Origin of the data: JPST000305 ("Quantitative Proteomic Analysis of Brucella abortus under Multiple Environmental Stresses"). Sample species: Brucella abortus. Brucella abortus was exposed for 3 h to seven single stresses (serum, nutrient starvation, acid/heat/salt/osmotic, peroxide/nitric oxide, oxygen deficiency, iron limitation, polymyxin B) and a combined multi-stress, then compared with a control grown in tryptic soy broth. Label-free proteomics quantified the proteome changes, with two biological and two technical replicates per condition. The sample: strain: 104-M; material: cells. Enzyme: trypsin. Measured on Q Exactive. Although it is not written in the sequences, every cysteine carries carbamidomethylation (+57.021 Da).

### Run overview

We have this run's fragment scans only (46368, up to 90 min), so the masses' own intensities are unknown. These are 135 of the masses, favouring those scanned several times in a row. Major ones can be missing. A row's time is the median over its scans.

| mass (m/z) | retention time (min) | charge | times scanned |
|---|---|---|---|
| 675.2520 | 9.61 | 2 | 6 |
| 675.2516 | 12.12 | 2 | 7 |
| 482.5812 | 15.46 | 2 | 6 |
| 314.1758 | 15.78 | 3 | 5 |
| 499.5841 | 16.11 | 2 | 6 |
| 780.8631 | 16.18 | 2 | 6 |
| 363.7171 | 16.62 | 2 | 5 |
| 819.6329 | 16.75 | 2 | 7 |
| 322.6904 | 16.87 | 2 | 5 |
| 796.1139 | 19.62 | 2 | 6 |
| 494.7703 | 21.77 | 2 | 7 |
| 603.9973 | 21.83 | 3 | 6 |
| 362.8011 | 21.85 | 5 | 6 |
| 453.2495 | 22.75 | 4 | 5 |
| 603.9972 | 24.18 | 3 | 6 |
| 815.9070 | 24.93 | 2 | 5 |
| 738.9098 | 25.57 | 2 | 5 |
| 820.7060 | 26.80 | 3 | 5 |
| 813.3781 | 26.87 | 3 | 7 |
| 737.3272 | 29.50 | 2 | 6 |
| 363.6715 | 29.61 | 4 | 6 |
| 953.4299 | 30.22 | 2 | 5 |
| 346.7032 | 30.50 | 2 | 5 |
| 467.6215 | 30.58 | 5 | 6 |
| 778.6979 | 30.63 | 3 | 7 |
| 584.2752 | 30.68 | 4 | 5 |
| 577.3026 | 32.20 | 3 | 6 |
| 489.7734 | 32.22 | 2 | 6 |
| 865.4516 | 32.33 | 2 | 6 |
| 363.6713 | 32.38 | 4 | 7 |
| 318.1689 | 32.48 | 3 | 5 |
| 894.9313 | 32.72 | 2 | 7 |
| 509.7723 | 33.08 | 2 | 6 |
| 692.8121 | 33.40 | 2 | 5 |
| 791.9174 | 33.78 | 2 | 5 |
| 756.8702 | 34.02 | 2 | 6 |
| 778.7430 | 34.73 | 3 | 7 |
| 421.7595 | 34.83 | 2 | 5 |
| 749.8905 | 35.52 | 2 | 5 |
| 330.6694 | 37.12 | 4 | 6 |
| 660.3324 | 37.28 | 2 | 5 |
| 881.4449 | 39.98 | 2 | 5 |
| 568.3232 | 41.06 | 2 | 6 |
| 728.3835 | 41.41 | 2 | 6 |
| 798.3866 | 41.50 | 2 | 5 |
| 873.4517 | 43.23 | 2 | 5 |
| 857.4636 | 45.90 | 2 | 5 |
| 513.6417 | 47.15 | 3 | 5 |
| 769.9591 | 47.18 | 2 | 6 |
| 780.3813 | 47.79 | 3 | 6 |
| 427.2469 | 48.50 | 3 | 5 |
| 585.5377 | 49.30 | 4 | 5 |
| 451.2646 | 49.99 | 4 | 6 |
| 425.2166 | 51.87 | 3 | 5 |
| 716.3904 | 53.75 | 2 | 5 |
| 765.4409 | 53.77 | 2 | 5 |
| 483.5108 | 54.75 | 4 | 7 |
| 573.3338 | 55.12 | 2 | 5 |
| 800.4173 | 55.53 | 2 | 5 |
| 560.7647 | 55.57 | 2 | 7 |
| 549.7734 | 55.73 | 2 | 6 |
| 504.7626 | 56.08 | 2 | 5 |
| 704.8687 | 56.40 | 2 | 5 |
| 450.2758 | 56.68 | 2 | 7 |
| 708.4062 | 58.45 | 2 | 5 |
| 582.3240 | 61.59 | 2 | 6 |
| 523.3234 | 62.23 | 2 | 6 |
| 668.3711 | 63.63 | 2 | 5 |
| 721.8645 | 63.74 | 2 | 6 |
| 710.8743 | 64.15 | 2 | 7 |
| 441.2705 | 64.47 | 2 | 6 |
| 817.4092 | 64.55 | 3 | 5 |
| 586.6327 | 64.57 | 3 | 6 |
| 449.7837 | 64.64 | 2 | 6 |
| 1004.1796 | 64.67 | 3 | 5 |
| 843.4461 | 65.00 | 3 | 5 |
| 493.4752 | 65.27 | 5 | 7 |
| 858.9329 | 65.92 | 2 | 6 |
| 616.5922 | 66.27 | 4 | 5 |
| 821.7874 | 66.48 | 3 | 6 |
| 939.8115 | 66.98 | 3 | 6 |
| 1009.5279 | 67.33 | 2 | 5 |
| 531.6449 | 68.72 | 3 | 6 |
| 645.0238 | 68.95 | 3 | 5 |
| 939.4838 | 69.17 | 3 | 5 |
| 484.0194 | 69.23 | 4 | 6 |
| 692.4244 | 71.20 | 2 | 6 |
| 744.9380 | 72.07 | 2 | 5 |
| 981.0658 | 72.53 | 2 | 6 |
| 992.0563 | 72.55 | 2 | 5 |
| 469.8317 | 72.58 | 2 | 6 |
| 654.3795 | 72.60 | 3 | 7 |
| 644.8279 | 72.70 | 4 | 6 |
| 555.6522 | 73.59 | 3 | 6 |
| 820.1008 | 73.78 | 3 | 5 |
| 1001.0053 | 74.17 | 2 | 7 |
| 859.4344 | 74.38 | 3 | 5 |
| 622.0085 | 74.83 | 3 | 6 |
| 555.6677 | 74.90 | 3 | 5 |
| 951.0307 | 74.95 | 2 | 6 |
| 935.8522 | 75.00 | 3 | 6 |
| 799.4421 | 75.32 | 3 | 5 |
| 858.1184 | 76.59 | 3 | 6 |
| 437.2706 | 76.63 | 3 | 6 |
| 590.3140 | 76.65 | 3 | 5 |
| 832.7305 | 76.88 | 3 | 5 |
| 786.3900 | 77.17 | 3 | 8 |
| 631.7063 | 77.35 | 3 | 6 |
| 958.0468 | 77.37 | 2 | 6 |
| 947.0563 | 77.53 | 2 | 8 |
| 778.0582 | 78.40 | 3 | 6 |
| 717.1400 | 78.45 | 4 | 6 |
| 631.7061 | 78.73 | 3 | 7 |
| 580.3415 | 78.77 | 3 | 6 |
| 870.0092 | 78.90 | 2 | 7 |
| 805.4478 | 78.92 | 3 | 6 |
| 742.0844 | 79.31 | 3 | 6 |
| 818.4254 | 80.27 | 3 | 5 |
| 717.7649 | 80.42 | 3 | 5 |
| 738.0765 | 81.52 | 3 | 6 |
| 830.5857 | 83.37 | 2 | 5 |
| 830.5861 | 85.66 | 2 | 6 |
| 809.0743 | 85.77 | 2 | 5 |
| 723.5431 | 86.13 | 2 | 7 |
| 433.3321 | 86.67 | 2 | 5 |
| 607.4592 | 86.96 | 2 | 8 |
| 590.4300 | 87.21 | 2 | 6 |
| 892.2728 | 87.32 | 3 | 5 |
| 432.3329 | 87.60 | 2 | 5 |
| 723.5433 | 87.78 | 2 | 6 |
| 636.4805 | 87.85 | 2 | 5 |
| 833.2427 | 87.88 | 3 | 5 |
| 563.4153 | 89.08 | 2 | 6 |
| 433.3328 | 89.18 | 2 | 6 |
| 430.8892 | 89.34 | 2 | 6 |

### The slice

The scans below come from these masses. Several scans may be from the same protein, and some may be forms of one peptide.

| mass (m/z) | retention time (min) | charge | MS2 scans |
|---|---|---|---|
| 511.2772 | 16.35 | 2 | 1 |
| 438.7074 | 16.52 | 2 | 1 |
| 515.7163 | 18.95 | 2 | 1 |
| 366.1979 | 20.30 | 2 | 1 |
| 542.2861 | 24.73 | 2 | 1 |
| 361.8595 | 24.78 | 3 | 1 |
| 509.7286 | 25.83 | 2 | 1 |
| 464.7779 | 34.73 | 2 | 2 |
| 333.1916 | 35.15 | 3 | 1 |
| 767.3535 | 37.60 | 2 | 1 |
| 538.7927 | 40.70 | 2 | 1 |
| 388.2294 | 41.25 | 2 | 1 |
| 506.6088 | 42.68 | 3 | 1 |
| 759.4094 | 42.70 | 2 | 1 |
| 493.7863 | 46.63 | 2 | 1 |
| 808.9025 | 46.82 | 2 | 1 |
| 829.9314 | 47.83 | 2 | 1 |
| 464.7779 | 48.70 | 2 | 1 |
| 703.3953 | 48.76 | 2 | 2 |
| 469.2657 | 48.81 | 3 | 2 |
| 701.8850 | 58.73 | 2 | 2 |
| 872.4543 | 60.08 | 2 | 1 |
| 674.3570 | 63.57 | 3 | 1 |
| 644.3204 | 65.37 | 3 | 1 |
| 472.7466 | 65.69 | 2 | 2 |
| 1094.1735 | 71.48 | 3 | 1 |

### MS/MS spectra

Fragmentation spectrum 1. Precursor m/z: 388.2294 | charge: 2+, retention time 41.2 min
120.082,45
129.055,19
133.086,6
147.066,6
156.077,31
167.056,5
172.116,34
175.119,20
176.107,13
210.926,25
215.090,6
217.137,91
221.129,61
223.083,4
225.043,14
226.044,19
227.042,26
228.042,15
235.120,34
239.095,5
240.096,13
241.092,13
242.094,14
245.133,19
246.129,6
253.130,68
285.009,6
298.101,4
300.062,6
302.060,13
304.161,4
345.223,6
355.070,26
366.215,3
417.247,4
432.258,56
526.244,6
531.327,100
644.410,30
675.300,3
Interpreted peaks: y1 +R 175.119; y3 +LG 345.223; y4 +S 432.258; y5 +V 531.327; y6 +L 644.410; b2 +ML 245.133; a2 217.137
Call: MLVSLGR
Posterior probability: 98%
Source protein: Iron compound ABC transporter, ATP-binding protein (BruAb1_1342, Q57CG0)

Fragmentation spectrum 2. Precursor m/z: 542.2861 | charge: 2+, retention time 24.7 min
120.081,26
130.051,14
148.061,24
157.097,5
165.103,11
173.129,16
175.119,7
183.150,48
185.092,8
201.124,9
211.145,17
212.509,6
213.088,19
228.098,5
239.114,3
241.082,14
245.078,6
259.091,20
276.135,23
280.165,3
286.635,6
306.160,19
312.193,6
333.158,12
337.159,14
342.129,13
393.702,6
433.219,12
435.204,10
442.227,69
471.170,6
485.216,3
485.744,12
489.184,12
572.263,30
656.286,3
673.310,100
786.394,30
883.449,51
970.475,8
Interpreted peaks: y1 +R 175.119; y2 +M 306.160; y3 +E 435.204; y4 +H 572.263; y4^2+ 286.635; y5 +T 673.310; y5^2+ 337.159; y6 +I 786.394; y6^2+ 393.702; y7 +P 883.449; y7^2+ 442.227; y8 +S 970.475; y8^2+ 485.744; b2 +LS 201.124; y5-17 656.286; y7-18^2+ 433.219; b3-18 280.165; a2 173.129; internal SP-28 157.097; internal PI-28 183.150; internal SP 185.092; internal PI 211.145; internal TH 239.114; internal PIT 312.193
Call: LSPITHEMR
Posterior probability: 99%
Source protein: Tryptophan--tRNA ligase (trpS, Q57FN2)

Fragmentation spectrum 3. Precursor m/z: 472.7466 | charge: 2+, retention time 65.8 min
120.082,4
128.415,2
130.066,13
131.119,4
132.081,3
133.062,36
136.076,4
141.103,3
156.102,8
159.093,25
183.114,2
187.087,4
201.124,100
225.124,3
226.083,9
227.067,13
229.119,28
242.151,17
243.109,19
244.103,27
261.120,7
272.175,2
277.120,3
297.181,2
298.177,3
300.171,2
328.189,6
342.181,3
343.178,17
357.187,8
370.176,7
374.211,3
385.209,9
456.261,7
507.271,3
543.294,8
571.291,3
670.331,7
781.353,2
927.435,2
Interpreted peaks: y1 +N 133.062; y2 +Q 261.120; y3 +L 374.211; b2 +DI 229.119; b3 +V 328.189; b4 +G 385.209; b5 +W 571.291; y2-18 243.109; a2 201.124; a5 543.294; internal LQ 242.151; internal WL-28 272.175; internal WL 300.171; internal VGW 343.178; internal IVGW 456.261; W immonium 159.093
Call: DIVGWLQN
Posterior probability: 99%
Source protein: Tryptophan--tRNA ligase (trpS, Q57FN2)

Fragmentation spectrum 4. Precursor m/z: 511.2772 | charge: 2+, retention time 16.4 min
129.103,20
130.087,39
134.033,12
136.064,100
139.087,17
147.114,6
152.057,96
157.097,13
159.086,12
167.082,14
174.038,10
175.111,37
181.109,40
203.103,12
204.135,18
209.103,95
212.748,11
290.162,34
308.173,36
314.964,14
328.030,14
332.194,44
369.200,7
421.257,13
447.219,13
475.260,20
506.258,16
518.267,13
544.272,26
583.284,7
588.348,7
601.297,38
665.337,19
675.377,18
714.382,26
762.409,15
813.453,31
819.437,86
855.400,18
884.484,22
Interpreted peaks: y1 +K 147.114; y2 +G 204.135; y4 +GA 332.194; y5 +N[+0.9840] 447.219; y6 +P 544.272; y7 +G 601.297; y8 +I 714.382; y9 +V 813.453; y10 +A 884.484; b2 +HA 209.103; b3 +V 308.173; b4 +I 421.257; y1-18 129.103; y1-17 130.087; b3-18 290.162; a2 181.109
Call: HAVIGPN[+0.9840]GAGK
Posterior probability: 98%
Source protein: Branched-chain amino acid ABC transporter, ATP-binding protein (BruAb2_0027, Q57A55)

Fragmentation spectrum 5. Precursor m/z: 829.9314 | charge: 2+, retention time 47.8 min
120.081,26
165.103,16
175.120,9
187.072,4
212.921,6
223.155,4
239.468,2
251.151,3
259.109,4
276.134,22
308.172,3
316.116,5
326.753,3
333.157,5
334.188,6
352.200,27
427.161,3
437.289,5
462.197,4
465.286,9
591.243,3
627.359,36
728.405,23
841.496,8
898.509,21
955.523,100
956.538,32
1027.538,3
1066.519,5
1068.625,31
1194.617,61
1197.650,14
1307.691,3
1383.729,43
Interpreted peaks: y1 +R 175.120; y6 627.359; y7 +T 728.405; y8 +L 841.496; y9 +G 898.509; y10 +G 955.523; y11 +I 1068.625; y12 +E 1197.650; y14 +GE 1383.729; b2 +FQ 276.134; b3 +G 333.157; b4 +E 462.197; b5 +E 591.243; b2-17 259.109; internal GE 187.072; internal GEE 316.116; F immonium 120.081
Call: FQGEEIGGLTPAAVNR
Posterior probability: 99%
Source protein: Branched-chain amino acid ABC transporter, ATP-binding protein (BruAb2_0027, Q57A55)

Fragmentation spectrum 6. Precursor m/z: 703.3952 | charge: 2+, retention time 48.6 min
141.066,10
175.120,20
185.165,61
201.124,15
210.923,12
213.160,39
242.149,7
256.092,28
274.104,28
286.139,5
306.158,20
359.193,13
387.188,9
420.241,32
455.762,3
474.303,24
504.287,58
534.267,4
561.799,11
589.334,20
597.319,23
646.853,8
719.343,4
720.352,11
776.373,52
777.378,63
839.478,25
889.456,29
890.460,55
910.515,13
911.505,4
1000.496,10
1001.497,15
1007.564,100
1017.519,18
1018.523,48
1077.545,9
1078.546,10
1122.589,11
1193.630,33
Interpreted peaks: y1 +R 175.120; y4 +SVL 474.303; y5 +D 589.334; y7 +HI 839.478; y7^2+ 420.241; y8 +A 910.515; y8^2+ 455.762; y9 +P 1007.564; y9^2+ 504.287; y10 +D 1122.589; y10^2+ 561.799; y11 +A 1193.630; y11^2+ 597.319; y12^2+ +V 646.853; b2 +LV 213.160; b10-18 1001.497; a2 185.165; internal VAD 286.139; internal PAH 306.158; internal PAHID 534.267
Call: LVADPAHIDSVLR
Posterior probability: 99%
Source protein: Tryptophan--tRNA ligase (trpS, Q57FN2)

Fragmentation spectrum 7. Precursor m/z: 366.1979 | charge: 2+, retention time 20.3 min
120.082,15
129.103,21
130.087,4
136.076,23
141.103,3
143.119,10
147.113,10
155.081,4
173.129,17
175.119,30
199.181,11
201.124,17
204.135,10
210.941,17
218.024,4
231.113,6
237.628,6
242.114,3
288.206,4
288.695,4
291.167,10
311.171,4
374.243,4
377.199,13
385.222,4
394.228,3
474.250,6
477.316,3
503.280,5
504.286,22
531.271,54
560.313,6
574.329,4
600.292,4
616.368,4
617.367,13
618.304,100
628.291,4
Interpreted peaks: y1 +R 175.119; y3 +AM 377.199; y4 +P 474.250; y4^2+ 237.628; y5 +G 531.271; y6 +S 618.304; b2 +IS 201.124; y6-18 600.292; a2 173.129; internal GP 155.081; internal SGP 242.114
Call: ISGPAMR
Posterior probability: 99%
Source protein: Tryptophan--tRNA ligase (trpS, Q57FN2)

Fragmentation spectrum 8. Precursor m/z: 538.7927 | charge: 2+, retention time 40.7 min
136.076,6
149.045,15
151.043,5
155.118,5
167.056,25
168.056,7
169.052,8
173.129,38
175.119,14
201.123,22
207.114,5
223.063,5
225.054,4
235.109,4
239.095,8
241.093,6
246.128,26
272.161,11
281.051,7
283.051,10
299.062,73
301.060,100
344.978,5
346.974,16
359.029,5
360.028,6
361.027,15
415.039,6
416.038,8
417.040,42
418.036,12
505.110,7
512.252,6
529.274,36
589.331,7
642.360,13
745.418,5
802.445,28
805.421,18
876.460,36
Interpreted peaks: y1 +R 175.119; y4 +PQE 529.274; y5 +L 642.360; y6 +Y 805.421; y7 +A 876.460; b2 +SL 201.123; b3 +A 272.161; y4-17 512.252; a2 173.129; Y immonium 136.076
Call: SLAYLPQER
Posterior probability: 99%
Source protein: Iron compound ABC transporter, ATP-binding protein (BruAb1_1342, Q57CG0)

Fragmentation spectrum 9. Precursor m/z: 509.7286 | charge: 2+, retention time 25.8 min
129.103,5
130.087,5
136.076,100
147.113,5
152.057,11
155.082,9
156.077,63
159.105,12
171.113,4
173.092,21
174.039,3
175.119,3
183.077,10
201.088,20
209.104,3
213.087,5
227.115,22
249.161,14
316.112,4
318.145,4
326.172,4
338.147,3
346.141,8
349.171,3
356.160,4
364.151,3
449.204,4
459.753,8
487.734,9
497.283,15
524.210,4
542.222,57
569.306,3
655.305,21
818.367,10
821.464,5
Interpreted peaks: y1 +H 156.077; y2 +A 227.115; y3 +E 356.160; y5 +GE 542.222; y6 +L 655.305; y7 +Y 818.367; b2 +EA 201.088; b3 +Y 364.151; y2-18 209.104; y3-18 338.147; y5-18 524.210; b2-18 183.077; b3-18 346.141; a2 173.092; internal LG 171.113; internal GEE 316.112; Y immonium 136.076
Call: EAYLGEEAH
Posterior probability: 99%
Source protein: Branched-chain amino acid ABC transporter, ATP-binding protein (BruAb2_0027, Q57A55)

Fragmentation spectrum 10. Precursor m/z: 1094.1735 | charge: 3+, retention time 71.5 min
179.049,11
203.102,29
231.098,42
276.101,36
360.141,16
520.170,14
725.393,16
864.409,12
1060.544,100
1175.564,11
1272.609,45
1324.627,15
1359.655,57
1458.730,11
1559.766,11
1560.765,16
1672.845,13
Interpreted peaks: y7 864.409; y9 +PV 1060.544; y10 +D 1175.564; y11 +P 1272.609; y12 +S 1359.655; y13 +V 1458.730; y14 +T 1559.766; y15 +L 1672.845; y23^2+ 1324.627; b2 +TE 231.098; b3 +E 360.141; b4 +C 520.170; a2 203.102; y14 M+1 1560.765
Call: TEECIYCVVDMHALTVSPDPVELMQSTR
Posterior probability: 90%
Source protein: Tryptophan--tRNA ligase (trpS, Q57FN2)

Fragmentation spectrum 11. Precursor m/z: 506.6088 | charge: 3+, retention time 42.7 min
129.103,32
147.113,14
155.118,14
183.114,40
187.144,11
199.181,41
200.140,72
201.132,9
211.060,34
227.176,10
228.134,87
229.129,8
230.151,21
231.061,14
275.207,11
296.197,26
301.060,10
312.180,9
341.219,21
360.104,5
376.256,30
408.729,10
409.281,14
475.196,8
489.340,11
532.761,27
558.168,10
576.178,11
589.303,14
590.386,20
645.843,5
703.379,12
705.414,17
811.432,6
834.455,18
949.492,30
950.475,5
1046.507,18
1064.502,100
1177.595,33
Interpreted peaks: y1 +K 147.113; y2 +K 275.207; y3 +T 376.256; y4 +I 489.340; y5 +T 590.386; y6 +D 705.414; y7 +E 834.455; y8 +D 949.492; y9 +D 1064.502; y9^2+ 532.761; y10 +I 1177.595; y10^2+ 589.303; y11^2+ +L 645.843; b2 +IN 228.134; b3 +L 341.219; y1-18 129.103; y7-18^2+ 408.729; y9-18 1046.507; a2 200.140; internal LI-28 199.181; internal LI 227.176; internal TK 230.151; internal DD 231.061; internal DDE 360.104
Call: INLIDDEDTITKK
Posterior probability: 99%
Source protein: Tryptophan--tRNA ligase (trpS, Q57FN2)

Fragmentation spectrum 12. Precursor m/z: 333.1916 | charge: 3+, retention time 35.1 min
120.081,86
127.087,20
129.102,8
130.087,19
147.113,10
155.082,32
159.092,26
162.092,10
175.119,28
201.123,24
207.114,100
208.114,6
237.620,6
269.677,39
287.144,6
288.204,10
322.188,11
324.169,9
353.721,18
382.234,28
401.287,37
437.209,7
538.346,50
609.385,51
Interpreted peaks: y1 +R 175.119; y2 +I 288.204; y3 +I 401.287; y4 +H 538.346; y4^2+ 269.677; y5 +A 609.385; y6^2+ +P 353.721; y7^2+ +G 382.234; a2 207.114; internal GP-28 127.087; internal GP 155.082; internal AHI 322.188; F immonium 120.081
Call: SFGPAHIIR
Posterior probability: 99%
Source protein: Branched-chain amino acid ABC transporter, ATP-binding protein (BruAb2_0027, Q57A55)

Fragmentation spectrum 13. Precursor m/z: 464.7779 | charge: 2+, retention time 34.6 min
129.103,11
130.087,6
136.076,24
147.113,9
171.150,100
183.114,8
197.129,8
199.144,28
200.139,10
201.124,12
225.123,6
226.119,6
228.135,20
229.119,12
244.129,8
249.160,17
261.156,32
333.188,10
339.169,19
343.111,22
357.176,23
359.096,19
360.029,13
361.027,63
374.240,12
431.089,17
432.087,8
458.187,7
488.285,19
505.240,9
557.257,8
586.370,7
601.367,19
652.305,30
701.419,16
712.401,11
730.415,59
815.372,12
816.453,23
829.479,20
Interpreted peaks: y1 +K 147.113; y3 +GG 261.156; y4 +L 374.240; y7 +DVI 701.419; b2 +NL 228.135; y1-18 129.103; y1-17 130.087; y3-17 244.129; a2 200.139
Call: NLDVILGGK
Posterior probability: 90%
Source protein: Iron compound ABC transporter, ATP-binding protein (BruAb1_1342, Q57CG0)

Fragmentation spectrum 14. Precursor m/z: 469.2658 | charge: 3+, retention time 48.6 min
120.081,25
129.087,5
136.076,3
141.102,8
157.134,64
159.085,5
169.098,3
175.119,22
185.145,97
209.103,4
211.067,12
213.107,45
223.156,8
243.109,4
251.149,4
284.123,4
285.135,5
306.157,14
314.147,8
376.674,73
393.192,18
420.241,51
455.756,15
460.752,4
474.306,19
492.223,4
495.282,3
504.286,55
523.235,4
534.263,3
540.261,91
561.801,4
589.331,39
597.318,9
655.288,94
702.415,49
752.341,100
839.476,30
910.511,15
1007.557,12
The same neutral mass as scan 6, in a different charge state and at about the same time. The peaks in common include scan 6's y7, y7^2+, y8, y8^2+, y9, y9^2+, y10^2+ and y11^2+.
Interpreted peaks: y1 +R 175.119; y4 +SVL 474.306; y5 +D 589.331; y6 +I 702.415; y7 +H 839.476; y7^2+ 420.241; y8 +A 910.511; y8^2+ 455.756; y9 +P 1007.557; y9^2+ 504.286; y10^2+ +D 561.801; y11^2+ +A 597.318; y9-18^2+ 495.282; internal ADP 284.123; internal PAH 306.157
Call: LVADPAHIDSVLR
Posterior probability: 99%
Source protein: Tryptophan--tRNA ligase (trpS, Q57FN2)
Probable second peptide in the scan: ALPDFSMR (2+), giving y3 393.192; y4 540.261; y5 655.288; y6 752.341

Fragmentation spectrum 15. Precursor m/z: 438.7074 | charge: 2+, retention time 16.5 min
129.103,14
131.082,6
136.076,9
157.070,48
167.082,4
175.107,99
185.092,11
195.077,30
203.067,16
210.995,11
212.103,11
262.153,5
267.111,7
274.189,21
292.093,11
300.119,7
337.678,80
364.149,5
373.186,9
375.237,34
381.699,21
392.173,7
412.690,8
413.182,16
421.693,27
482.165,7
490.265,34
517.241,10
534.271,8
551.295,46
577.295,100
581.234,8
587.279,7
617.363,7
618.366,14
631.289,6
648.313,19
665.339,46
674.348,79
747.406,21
Interpreted peaks: y2 +SR 262.153; y3 +L 375.237; y4 +D 490.265; y5 +S 577.295; y6 +P 674.348; y6^2+ 337.678; b2 +SD 203.067; b3 +P 300.119
Call: SDPSDLSR
Posterior probability: 99%
Source protein: Tryptophan--tRNA ligase (trpS, Q57FN2)

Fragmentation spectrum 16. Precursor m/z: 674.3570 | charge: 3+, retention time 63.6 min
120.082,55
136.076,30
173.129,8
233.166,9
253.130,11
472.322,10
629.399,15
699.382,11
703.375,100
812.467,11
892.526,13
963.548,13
Interpreted peaks: y7 703.375; b6 699.382; b7 +I 812.467; F immonium 120.082
Call: STLFHLISGNFTPSSGSIR
Posterior probability: 60%
Lower-ranked matches: something unlisted (40%)
Source protein: Branched-chain amino acid ABC transporter, ATP-binding protein (BruAb2_0027, Q57A55), if the peptide is right

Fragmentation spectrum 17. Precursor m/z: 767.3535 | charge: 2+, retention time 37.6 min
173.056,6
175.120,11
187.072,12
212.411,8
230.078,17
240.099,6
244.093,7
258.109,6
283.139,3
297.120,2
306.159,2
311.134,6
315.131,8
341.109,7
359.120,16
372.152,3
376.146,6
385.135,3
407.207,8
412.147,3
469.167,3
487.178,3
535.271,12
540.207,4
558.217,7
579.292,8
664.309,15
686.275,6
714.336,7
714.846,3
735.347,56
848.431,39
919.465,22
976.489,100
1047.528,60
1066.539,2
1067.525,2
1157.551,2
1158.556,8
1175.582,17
Interpreted peaks: y1 +R 175.120; y2 +M 306.159; y3 +T 407.207; y4 +Q 535.271; y5 +E 664.309; y6 +A 735.347; y7 +I 848.431; y8 +A 919.465; y9 +G 976.489; y10 +A 1047.528; y11 +Q 1175.582; b2 +DG 173.056; b3 +G 230.078; b4 +E 359.120; b5 +Q 487.178; b6 +A 558.217; b8 +GA 686.275; y11-17 1158.556; y11-18^2+ 579.292; b4-18 341.109; b5-18 469.167; b6-18 540.207; internal GE 187.072; internal EQ-18 240.099; internal GGE 244.093; internal EQ 258.109; internal GEQ-18 297.120; internal GEQ 315.131; internal GGEQ 372.152
Call: DGGEQAGAIAEQTMR
Posterior probability: 99%
Source protein: Tryptophan--tRNA ligase (trpS, Q57FN2)

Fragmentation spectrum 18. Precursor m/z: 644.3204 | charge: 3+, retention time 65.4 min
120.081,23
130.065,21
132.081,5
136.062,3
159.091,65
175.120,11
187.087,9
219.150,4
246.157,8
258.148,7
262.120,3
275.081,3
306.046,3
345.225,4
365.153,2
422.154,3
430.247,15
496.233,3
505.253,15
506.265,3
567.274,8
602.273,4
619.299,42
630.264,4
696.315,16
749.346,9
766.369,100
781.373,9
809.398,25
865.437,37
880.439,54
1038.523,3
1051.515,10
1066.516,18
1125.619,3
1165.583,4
Interpreted peaks: y1 +R 175.120; y2 +A 246.157; y3 +V 345.225; y4 +C 505.253; y5 +N 619.299; y6 +F 766.369; y7 +V 865.437; y8 +W 1051.515; b4 496.233; b5 +A 567.274; b6 +E 696.315; b7 +L 809.398; b8 +A 880.439; b9 +W 1066.516; b10 +V 1165.583; y5-17 602.273; y6-17 749.346; a9 1038.523; internal FN 262.120; internal NC 275.081; internal FNC 422.154; F immonium 120.081; W immonium 159.091
Call: VMQHAELAWVFNCVAR
Posterior probability: 99%
Source protein: Tryptophan--tRNA ligase (trpS, Q57FN2)

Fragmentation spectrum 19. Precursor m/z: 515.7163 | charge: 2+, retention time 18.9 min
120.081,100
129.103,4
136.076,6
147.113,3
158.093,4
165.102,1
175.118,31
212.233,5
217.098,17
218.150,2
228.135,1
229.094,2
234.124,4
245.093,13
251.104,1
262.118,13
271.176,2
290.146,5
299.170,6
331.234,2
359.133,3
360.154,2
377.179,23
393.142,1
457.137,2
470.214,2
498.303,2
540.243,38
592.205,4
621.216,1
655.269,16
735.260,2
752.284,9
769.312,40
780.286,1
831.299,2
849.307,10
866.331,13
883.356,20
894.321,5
Interpreted peaks: y1 +R 175.118; y2 +D 290.146; y3 +S 377.179; y4 +Y 540.243; y5 +D 655.269; y6 +N 769.312; y7 +N 883.356; b2 +FN 262.118; y1-17 158.093; y3-17 360.154; y6-17 752.284; y7-17 866.331; b2-17 245.093; b3-17 359.133; a2 234.124; internal NN 229.094; internal YS 251.104; internal NDY 393.142; F immonium 120.081; Y immonium 136.076
Call: FNNDYSDR
Posterior probability: 99%
Source protein: Tryptophan--tRNA ligase (trpS, Q57FN2)

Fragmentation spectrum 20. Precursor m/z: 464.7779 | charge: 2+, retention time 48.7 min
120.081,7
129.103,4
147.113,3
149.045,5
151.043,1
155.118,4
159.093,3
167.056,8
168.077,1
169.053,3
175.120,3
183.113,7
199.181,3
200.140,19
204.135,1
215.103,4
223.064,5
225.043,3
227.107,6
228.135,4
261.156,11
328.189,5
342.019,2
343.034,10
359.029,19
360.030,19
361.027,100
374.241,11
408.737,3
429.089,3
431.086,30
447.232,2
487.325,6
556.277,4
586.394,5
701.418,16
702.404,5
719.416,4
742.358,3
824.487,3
Same precursor as scan 13, but 14 min later. Shared peaks include that scan's b2, y1, y3, y4 and y7.
Interpreted peaks: y1 +K 147.113; y2 +G 204.135; y3 +G 261.156; y4 +L 374.241; y5 +I 487.325; y6 +V 586.394; y7 +D 701.418; b2 +NL 228.135; y1-18 129.103; a2 200.140; internal LDV 328.189
Call: NLDVILGGK
Posterior probability: 99%
Source protein: Iron compound ABC transporter, ATP-binding protein (BruAb1_1342, Q57CG0)

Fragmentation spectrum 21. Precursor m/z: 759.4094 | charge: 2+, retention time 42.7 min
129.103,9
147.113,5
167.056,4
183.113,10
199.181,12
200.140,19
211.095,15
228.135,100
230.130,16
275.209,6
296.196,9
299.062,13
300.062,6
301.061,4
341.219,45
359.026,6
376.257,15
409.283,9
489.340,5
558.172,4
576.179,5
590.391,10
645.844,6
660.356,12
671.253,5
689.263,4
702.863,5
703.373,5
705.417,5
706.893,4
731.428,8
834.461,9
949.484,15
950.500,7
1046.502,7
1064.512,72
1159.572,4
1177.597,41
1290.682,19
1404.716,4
Same neutral mass as scan 11, in a different charge state and at about the same time. Shared peaks include scan 11's y4, y5, y6, y7, y8, y9, y10 and y11^2+.
Interpreted peaks: y1 +K 147.113; y2 +K 275.209; y3 +T 376.257; y4 +I 489.340; y5 +T 590.391; y6 +D 705.417; y7 +E 834.461; y8 +D 949.484; y9 +D 1064.512; y10 +I 1177.597; y11 +L 1290.682; y11^2+ 645.844; y12 +N 1404.716; y12^2+ 702.863; b2 +IN 228.135; b3 +L 341.219; y1-18 129.103; y9-18 1046.502; a2 200.140
Call: INLIDDEDTITKK
Posterior probability: 99%
Source protein: Tryptophan--tRNA ligase (trpS, Q57FN2)

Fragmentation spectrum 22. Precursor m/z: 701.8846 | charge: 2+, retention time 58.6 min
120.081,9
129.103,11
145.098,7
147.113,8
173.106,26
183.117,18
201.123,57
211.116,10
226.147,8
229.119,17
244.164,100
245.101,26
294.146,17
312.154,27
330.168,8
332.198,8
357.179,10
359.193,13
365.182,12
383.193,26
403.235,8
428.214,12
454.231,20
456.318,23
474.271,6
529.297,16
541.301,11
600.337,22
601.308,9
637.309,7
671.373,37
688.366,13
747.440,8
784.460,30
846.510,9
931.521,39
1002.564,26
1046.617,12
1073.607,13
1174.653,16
Interpreted peaks: y1 +K 147.113; y2 +P 244.164; y3 +D 359.193; y5 +GI 529.297; y6 +A 600.337; y7 +A 671.373; y8 +L 784.460; y9 +F 931.521; y10 +A 1002.564; y11 +A 1073.607; y12 +T 1174.653; b2 +EV 229.119; b3 +T 330.168; y1-18 129.103; b3-18 312.154; b4-18 383.193; b5-18 454.231; b6-18 601.308; a2 201.123; internal AFL 332.198; internal AGID 357.179; internal AAFL 403.235; F immonium 120.081
Call: EVTAAFLAAGIDPK
Posterior probability: 99%
Source protein: Tryptophan--tRNA ligase (trpS, Q57FN2)

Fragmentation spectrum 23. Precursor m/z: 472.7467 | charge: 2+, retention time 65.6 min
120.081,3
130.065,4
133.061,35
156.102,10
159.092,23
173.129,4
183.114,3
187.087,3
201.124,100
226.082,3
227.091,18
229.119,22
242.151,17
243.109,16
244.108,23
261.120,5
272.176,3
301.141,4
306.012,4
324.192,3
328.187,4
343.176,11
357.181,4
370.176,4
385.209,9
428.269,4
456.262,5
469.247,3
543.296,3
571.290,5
Same precursor as scan 3 and at about the same time. The peaks in common include that scan's b2, b3, b4, b5, y1 and y2.
Interpreted peaks: y1 +N 133.061; y2 +Q 261.120; b2 +DI 229.119; b3 +V 328.187; b4 +G 385.209; b5 +W 571.290; y2-18 243.109; y3-17 357.181; a2 201.124; a5 543.296; internal LQ 242.151; internal GW 244.108; internal VGW 343.176; internal IVGW 456.262; W immonium 159.092
Call: DIVGWLQN
Posterior probability: 99%
Source protein: Tryptophan--tRNA ligase (trpS, Q57FN2)

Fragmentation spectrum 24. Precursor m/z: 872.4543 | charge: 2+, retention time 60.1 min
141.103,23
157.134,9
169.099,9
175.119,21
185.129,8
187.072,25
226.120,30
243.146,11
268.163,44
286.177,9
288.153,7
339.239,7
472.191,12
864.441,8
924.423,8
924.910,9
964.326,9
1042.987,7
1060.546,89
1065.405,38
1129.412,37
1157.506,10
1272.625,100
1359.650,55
Relative to scan 10, this peptide measures about 1536.60 Da lighter. Shared peaks include that scan's y9, y11 and y12.
Interpreted peaks: y1 +R 175.119; y9 1060.546; y11 +PD 1272.625; y12 +S 1359.650; b2 +AL 185.129; b3 +T 286.177; b3-18 268.163; a2 157.134; internal TVS 288.153
Call: ALTVSPDPVELMQSTR
Posterior probability: 90%
Source protein: Tryptophan--tRNA ligase (trpS, Q57FN2)

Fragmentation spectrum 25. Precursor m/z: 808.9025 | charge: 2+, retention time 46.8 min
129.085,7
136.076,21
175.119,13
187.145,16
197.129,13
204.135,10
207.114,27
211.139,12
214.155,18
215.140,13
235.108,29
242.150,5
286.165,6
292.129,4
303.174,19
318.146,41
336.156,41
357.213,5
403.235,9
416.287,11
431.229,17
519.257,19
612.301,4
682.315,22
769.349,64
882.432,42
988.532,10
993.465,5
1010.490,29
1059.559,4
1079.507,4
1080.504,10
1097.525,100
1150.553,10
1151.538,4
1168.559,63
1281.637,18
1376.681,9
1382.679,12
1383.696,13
Interpreted peaks: y1 +R 175.119; y2 +Q 303.174; y4 +SE 519.257; y5 +Y 682.315; y6 +S 769.349; y7 +L 882.432; y8 +Q 1010.490; y9 +S 1097.525; y10 +A 1168.559; y11 +L 1281.637; y12 +T 1382.679; b2 +AY 235.108; b3 +T 336.156; y8-17 993.465; y9-18 1079.507; y9-17 1080.504; y10-18 1150.553; y10-17 1151.538; b3-18 318.146; b4-18 431.229; a2 207.114; internal TL-28 187.145; internal TL-18 197.129; internal QL-28 214.155; internal TL 215.140; internal QL 242.150; Y immonium 136.076
Call: AYTLASQLSYSEQR
Posterior probability: 99%
Source protein: Branched-chain amino acid ABC transporter, ATP-binding protein (BruAb2_0027, Q57A55)

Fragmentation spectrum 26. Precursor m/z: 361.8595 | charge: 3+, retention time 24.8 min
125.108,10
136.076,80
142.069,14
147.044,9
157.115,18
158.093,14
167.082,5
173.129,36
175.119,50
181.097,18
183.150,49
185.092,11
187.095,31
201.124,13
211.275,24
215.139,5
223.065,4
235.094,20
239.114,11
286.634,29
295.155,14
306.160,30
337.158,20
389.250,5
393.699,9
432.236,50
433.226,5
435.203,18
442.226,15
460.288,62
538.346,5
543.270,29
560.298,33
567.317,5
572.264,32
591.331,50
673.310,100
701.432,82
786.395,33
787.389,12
The same neutral mass as scan 2, in a different charge state and at about the same time. The peaks in common include that scan's y3, y4, y4^2+, y5, y5^2+, y6, y6^2+ and y7^2+.
Interpreted peaks: y1 +R 175.119; y2 +M 306.160; y3 +E 435.203; y4 +H 572.264; y4^2+ 286.634; y5 +T 673.310; y5^2+ 337.158; y6 +I 786.395; y6^2+ 393.699; y7^2+ +P 442.226; y7^3+ 295.155; b2 +LS 201.124; y1-17 158.093; y7-18^2+ 433.226; a2 173.129
Call: LSPITHEMR
Posterior probability: 99%
Source protein: Tryptophan--tRNA ligase (trpS, Q57FN2)

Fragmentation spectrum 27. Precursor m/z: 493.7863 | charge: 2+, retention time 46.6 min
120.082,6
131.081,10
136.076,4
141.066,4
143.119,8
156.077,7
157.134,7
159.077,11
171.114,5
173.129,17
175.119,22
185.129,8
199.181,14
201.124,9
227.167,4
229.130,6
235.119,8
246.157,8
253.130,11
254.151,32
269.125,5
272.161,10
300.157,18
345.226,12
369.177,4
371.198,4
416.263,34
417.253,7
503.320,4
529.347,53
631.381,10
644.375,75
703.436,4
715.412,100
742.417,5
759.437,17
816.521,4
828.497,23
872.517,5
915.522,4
Interpreted peaks: y1 +R 175.119; y2 +A 246.157; y3 +V 345.226; y4 +A 416.263; y5 +L 529.347; y6 +D 644.375; y7 +A 715.412; y8 +L 828.497; y9 +S 915.522; b2 +AS 159.077; b3 +L 272.161; y2-17 229.130; b2-18 141.066; b3-18 254.151; a2 131.081; internal AV-28 143.119; internal LA-28 157.134; internal AV 171.114; internal SL-28 173.129; internal LA 185.129; internal SL 201.124; internal LAD 300.157
Call: ASLADLAVAR
Posterior probability: 99%
Source protein: Tryptophan--tRNA ligase (trpS, Q57FN2)

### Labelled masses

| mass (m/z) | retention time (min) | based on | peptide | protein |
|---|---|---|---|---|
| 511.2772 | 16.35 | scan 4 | HAVIGPN[+0.9840]GAGK | Branched-chain amino acid ABC transporter, ATP-binding protein (Q57A55) |
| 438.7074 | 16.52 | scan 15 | SDPSDLSR | trpS |
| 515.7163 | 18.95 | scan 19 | FNNDYSDR | trpS |
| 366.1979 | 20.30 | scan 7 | ISGPAMR | trpS |
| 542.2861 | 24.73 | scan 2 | LSPITHEMR | trpS |
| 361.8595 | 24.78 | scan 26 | LSPITHEMR | trpS |
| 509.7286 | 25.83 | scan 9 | EAYLGEEAH | Branched-chain amino acid ABC transporter, ATP-binding protein (Q57A55) |
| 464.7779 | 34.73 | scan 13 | NLDVILGGK | Iron compound ABC transporter, ATP-binding protein (Q57CG0) |
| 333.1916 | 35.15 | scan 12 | SFGPAHIIR | Branched-chain amino acid ABC transporter, ATP-binding protein (Q57A55) |
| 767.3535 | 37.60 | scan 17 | DGGEQAGAIAEQTMR | trpS |
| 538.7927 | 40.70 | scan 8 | SLAYLPQER | Iron compound ABC transporter, ATP-binding protein (Q57CG0) |
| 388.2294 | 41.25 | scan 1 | MLVSLGR | Iron compound ABC transporter, ATP-binding protein (Q57CG0) |
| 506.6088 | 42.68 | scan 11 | INLIDDEDTITKK | trpS |
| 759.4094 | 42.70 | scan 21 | INLIDDEDTITKK | trpS |
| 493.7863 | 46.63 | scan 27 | ASLADLAVAR | trpS |
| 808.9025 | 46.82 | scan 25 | AYTLASQLSYSEQR | Branched-chain amino acid ABC transporter, ATP-binding protein (Q57A55) |
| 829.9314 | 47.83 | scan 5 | FQGEEIGGLTPAAVNR | Branched-chain amino acid ABC transporter, ATP-binding protein (Q57A55) |
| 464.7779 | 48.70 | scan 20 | NLDVILGGK | Iron compound ABC transporter, ATP-binding protein (Q57CG0) |
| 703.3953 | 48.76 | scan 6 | LVADPAHIDSVLR | trpS |
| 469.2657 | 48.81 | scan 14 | LVADPAHIDSVLR | trpS |
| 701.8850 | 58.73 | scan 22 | EVTAAFLAAGIDPK | trpS |
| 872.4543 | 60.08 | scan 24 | ALTVSPDPVELMQSTR | trpS |
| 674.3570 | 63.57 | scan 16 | STLFHLISGNFTPSSGSIR (uncertain) | Branched-chain amino acid ABC transporter, ATP-binding protein (Q57A55), if the peptide is right |
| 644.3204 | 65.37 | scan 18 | VMQHAELAWVFNCVAR | trpS |
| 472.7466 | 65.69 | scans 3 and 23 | DIVGWLQN | trpS |
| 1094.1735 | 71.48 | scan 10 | TEECIYCVVDMHALTVSPDPVELMQSTR | trpS |

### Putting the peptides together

- Scans 1, 8, 13 and 20: 3 peptides of Iron compound ABC transporter, ATP-binding protein (BruAb1_1342, Q57CG0). These scans cover residues 8-16, 77-85 and 95-101 of its 258 residues.
- Scans 2, 3, 6, 7, 10, 11, 14, 15, 17, 18, 19, 21, 22, 23, 24, 26 and 27: 13 peptides of Tryptophan--tRNA ligase (trpS, Q57FN2). These scans cover residues 66-107, 117-132, 196-203, 231-237, 251-271, 327-345, 347-374 and 378-385 of its 385 residues.
- Scans 4, 5, 9, 12 and 25: 5 peptides of Branched-chain amino acid ABC transporter, ATP-binding protein (BruAb2_0027, Q57A55). These scans cover residues 14-22, 34-44, 64-79, 142-155 and 242-250 of its 250 residues. Scan 16 may belong here too.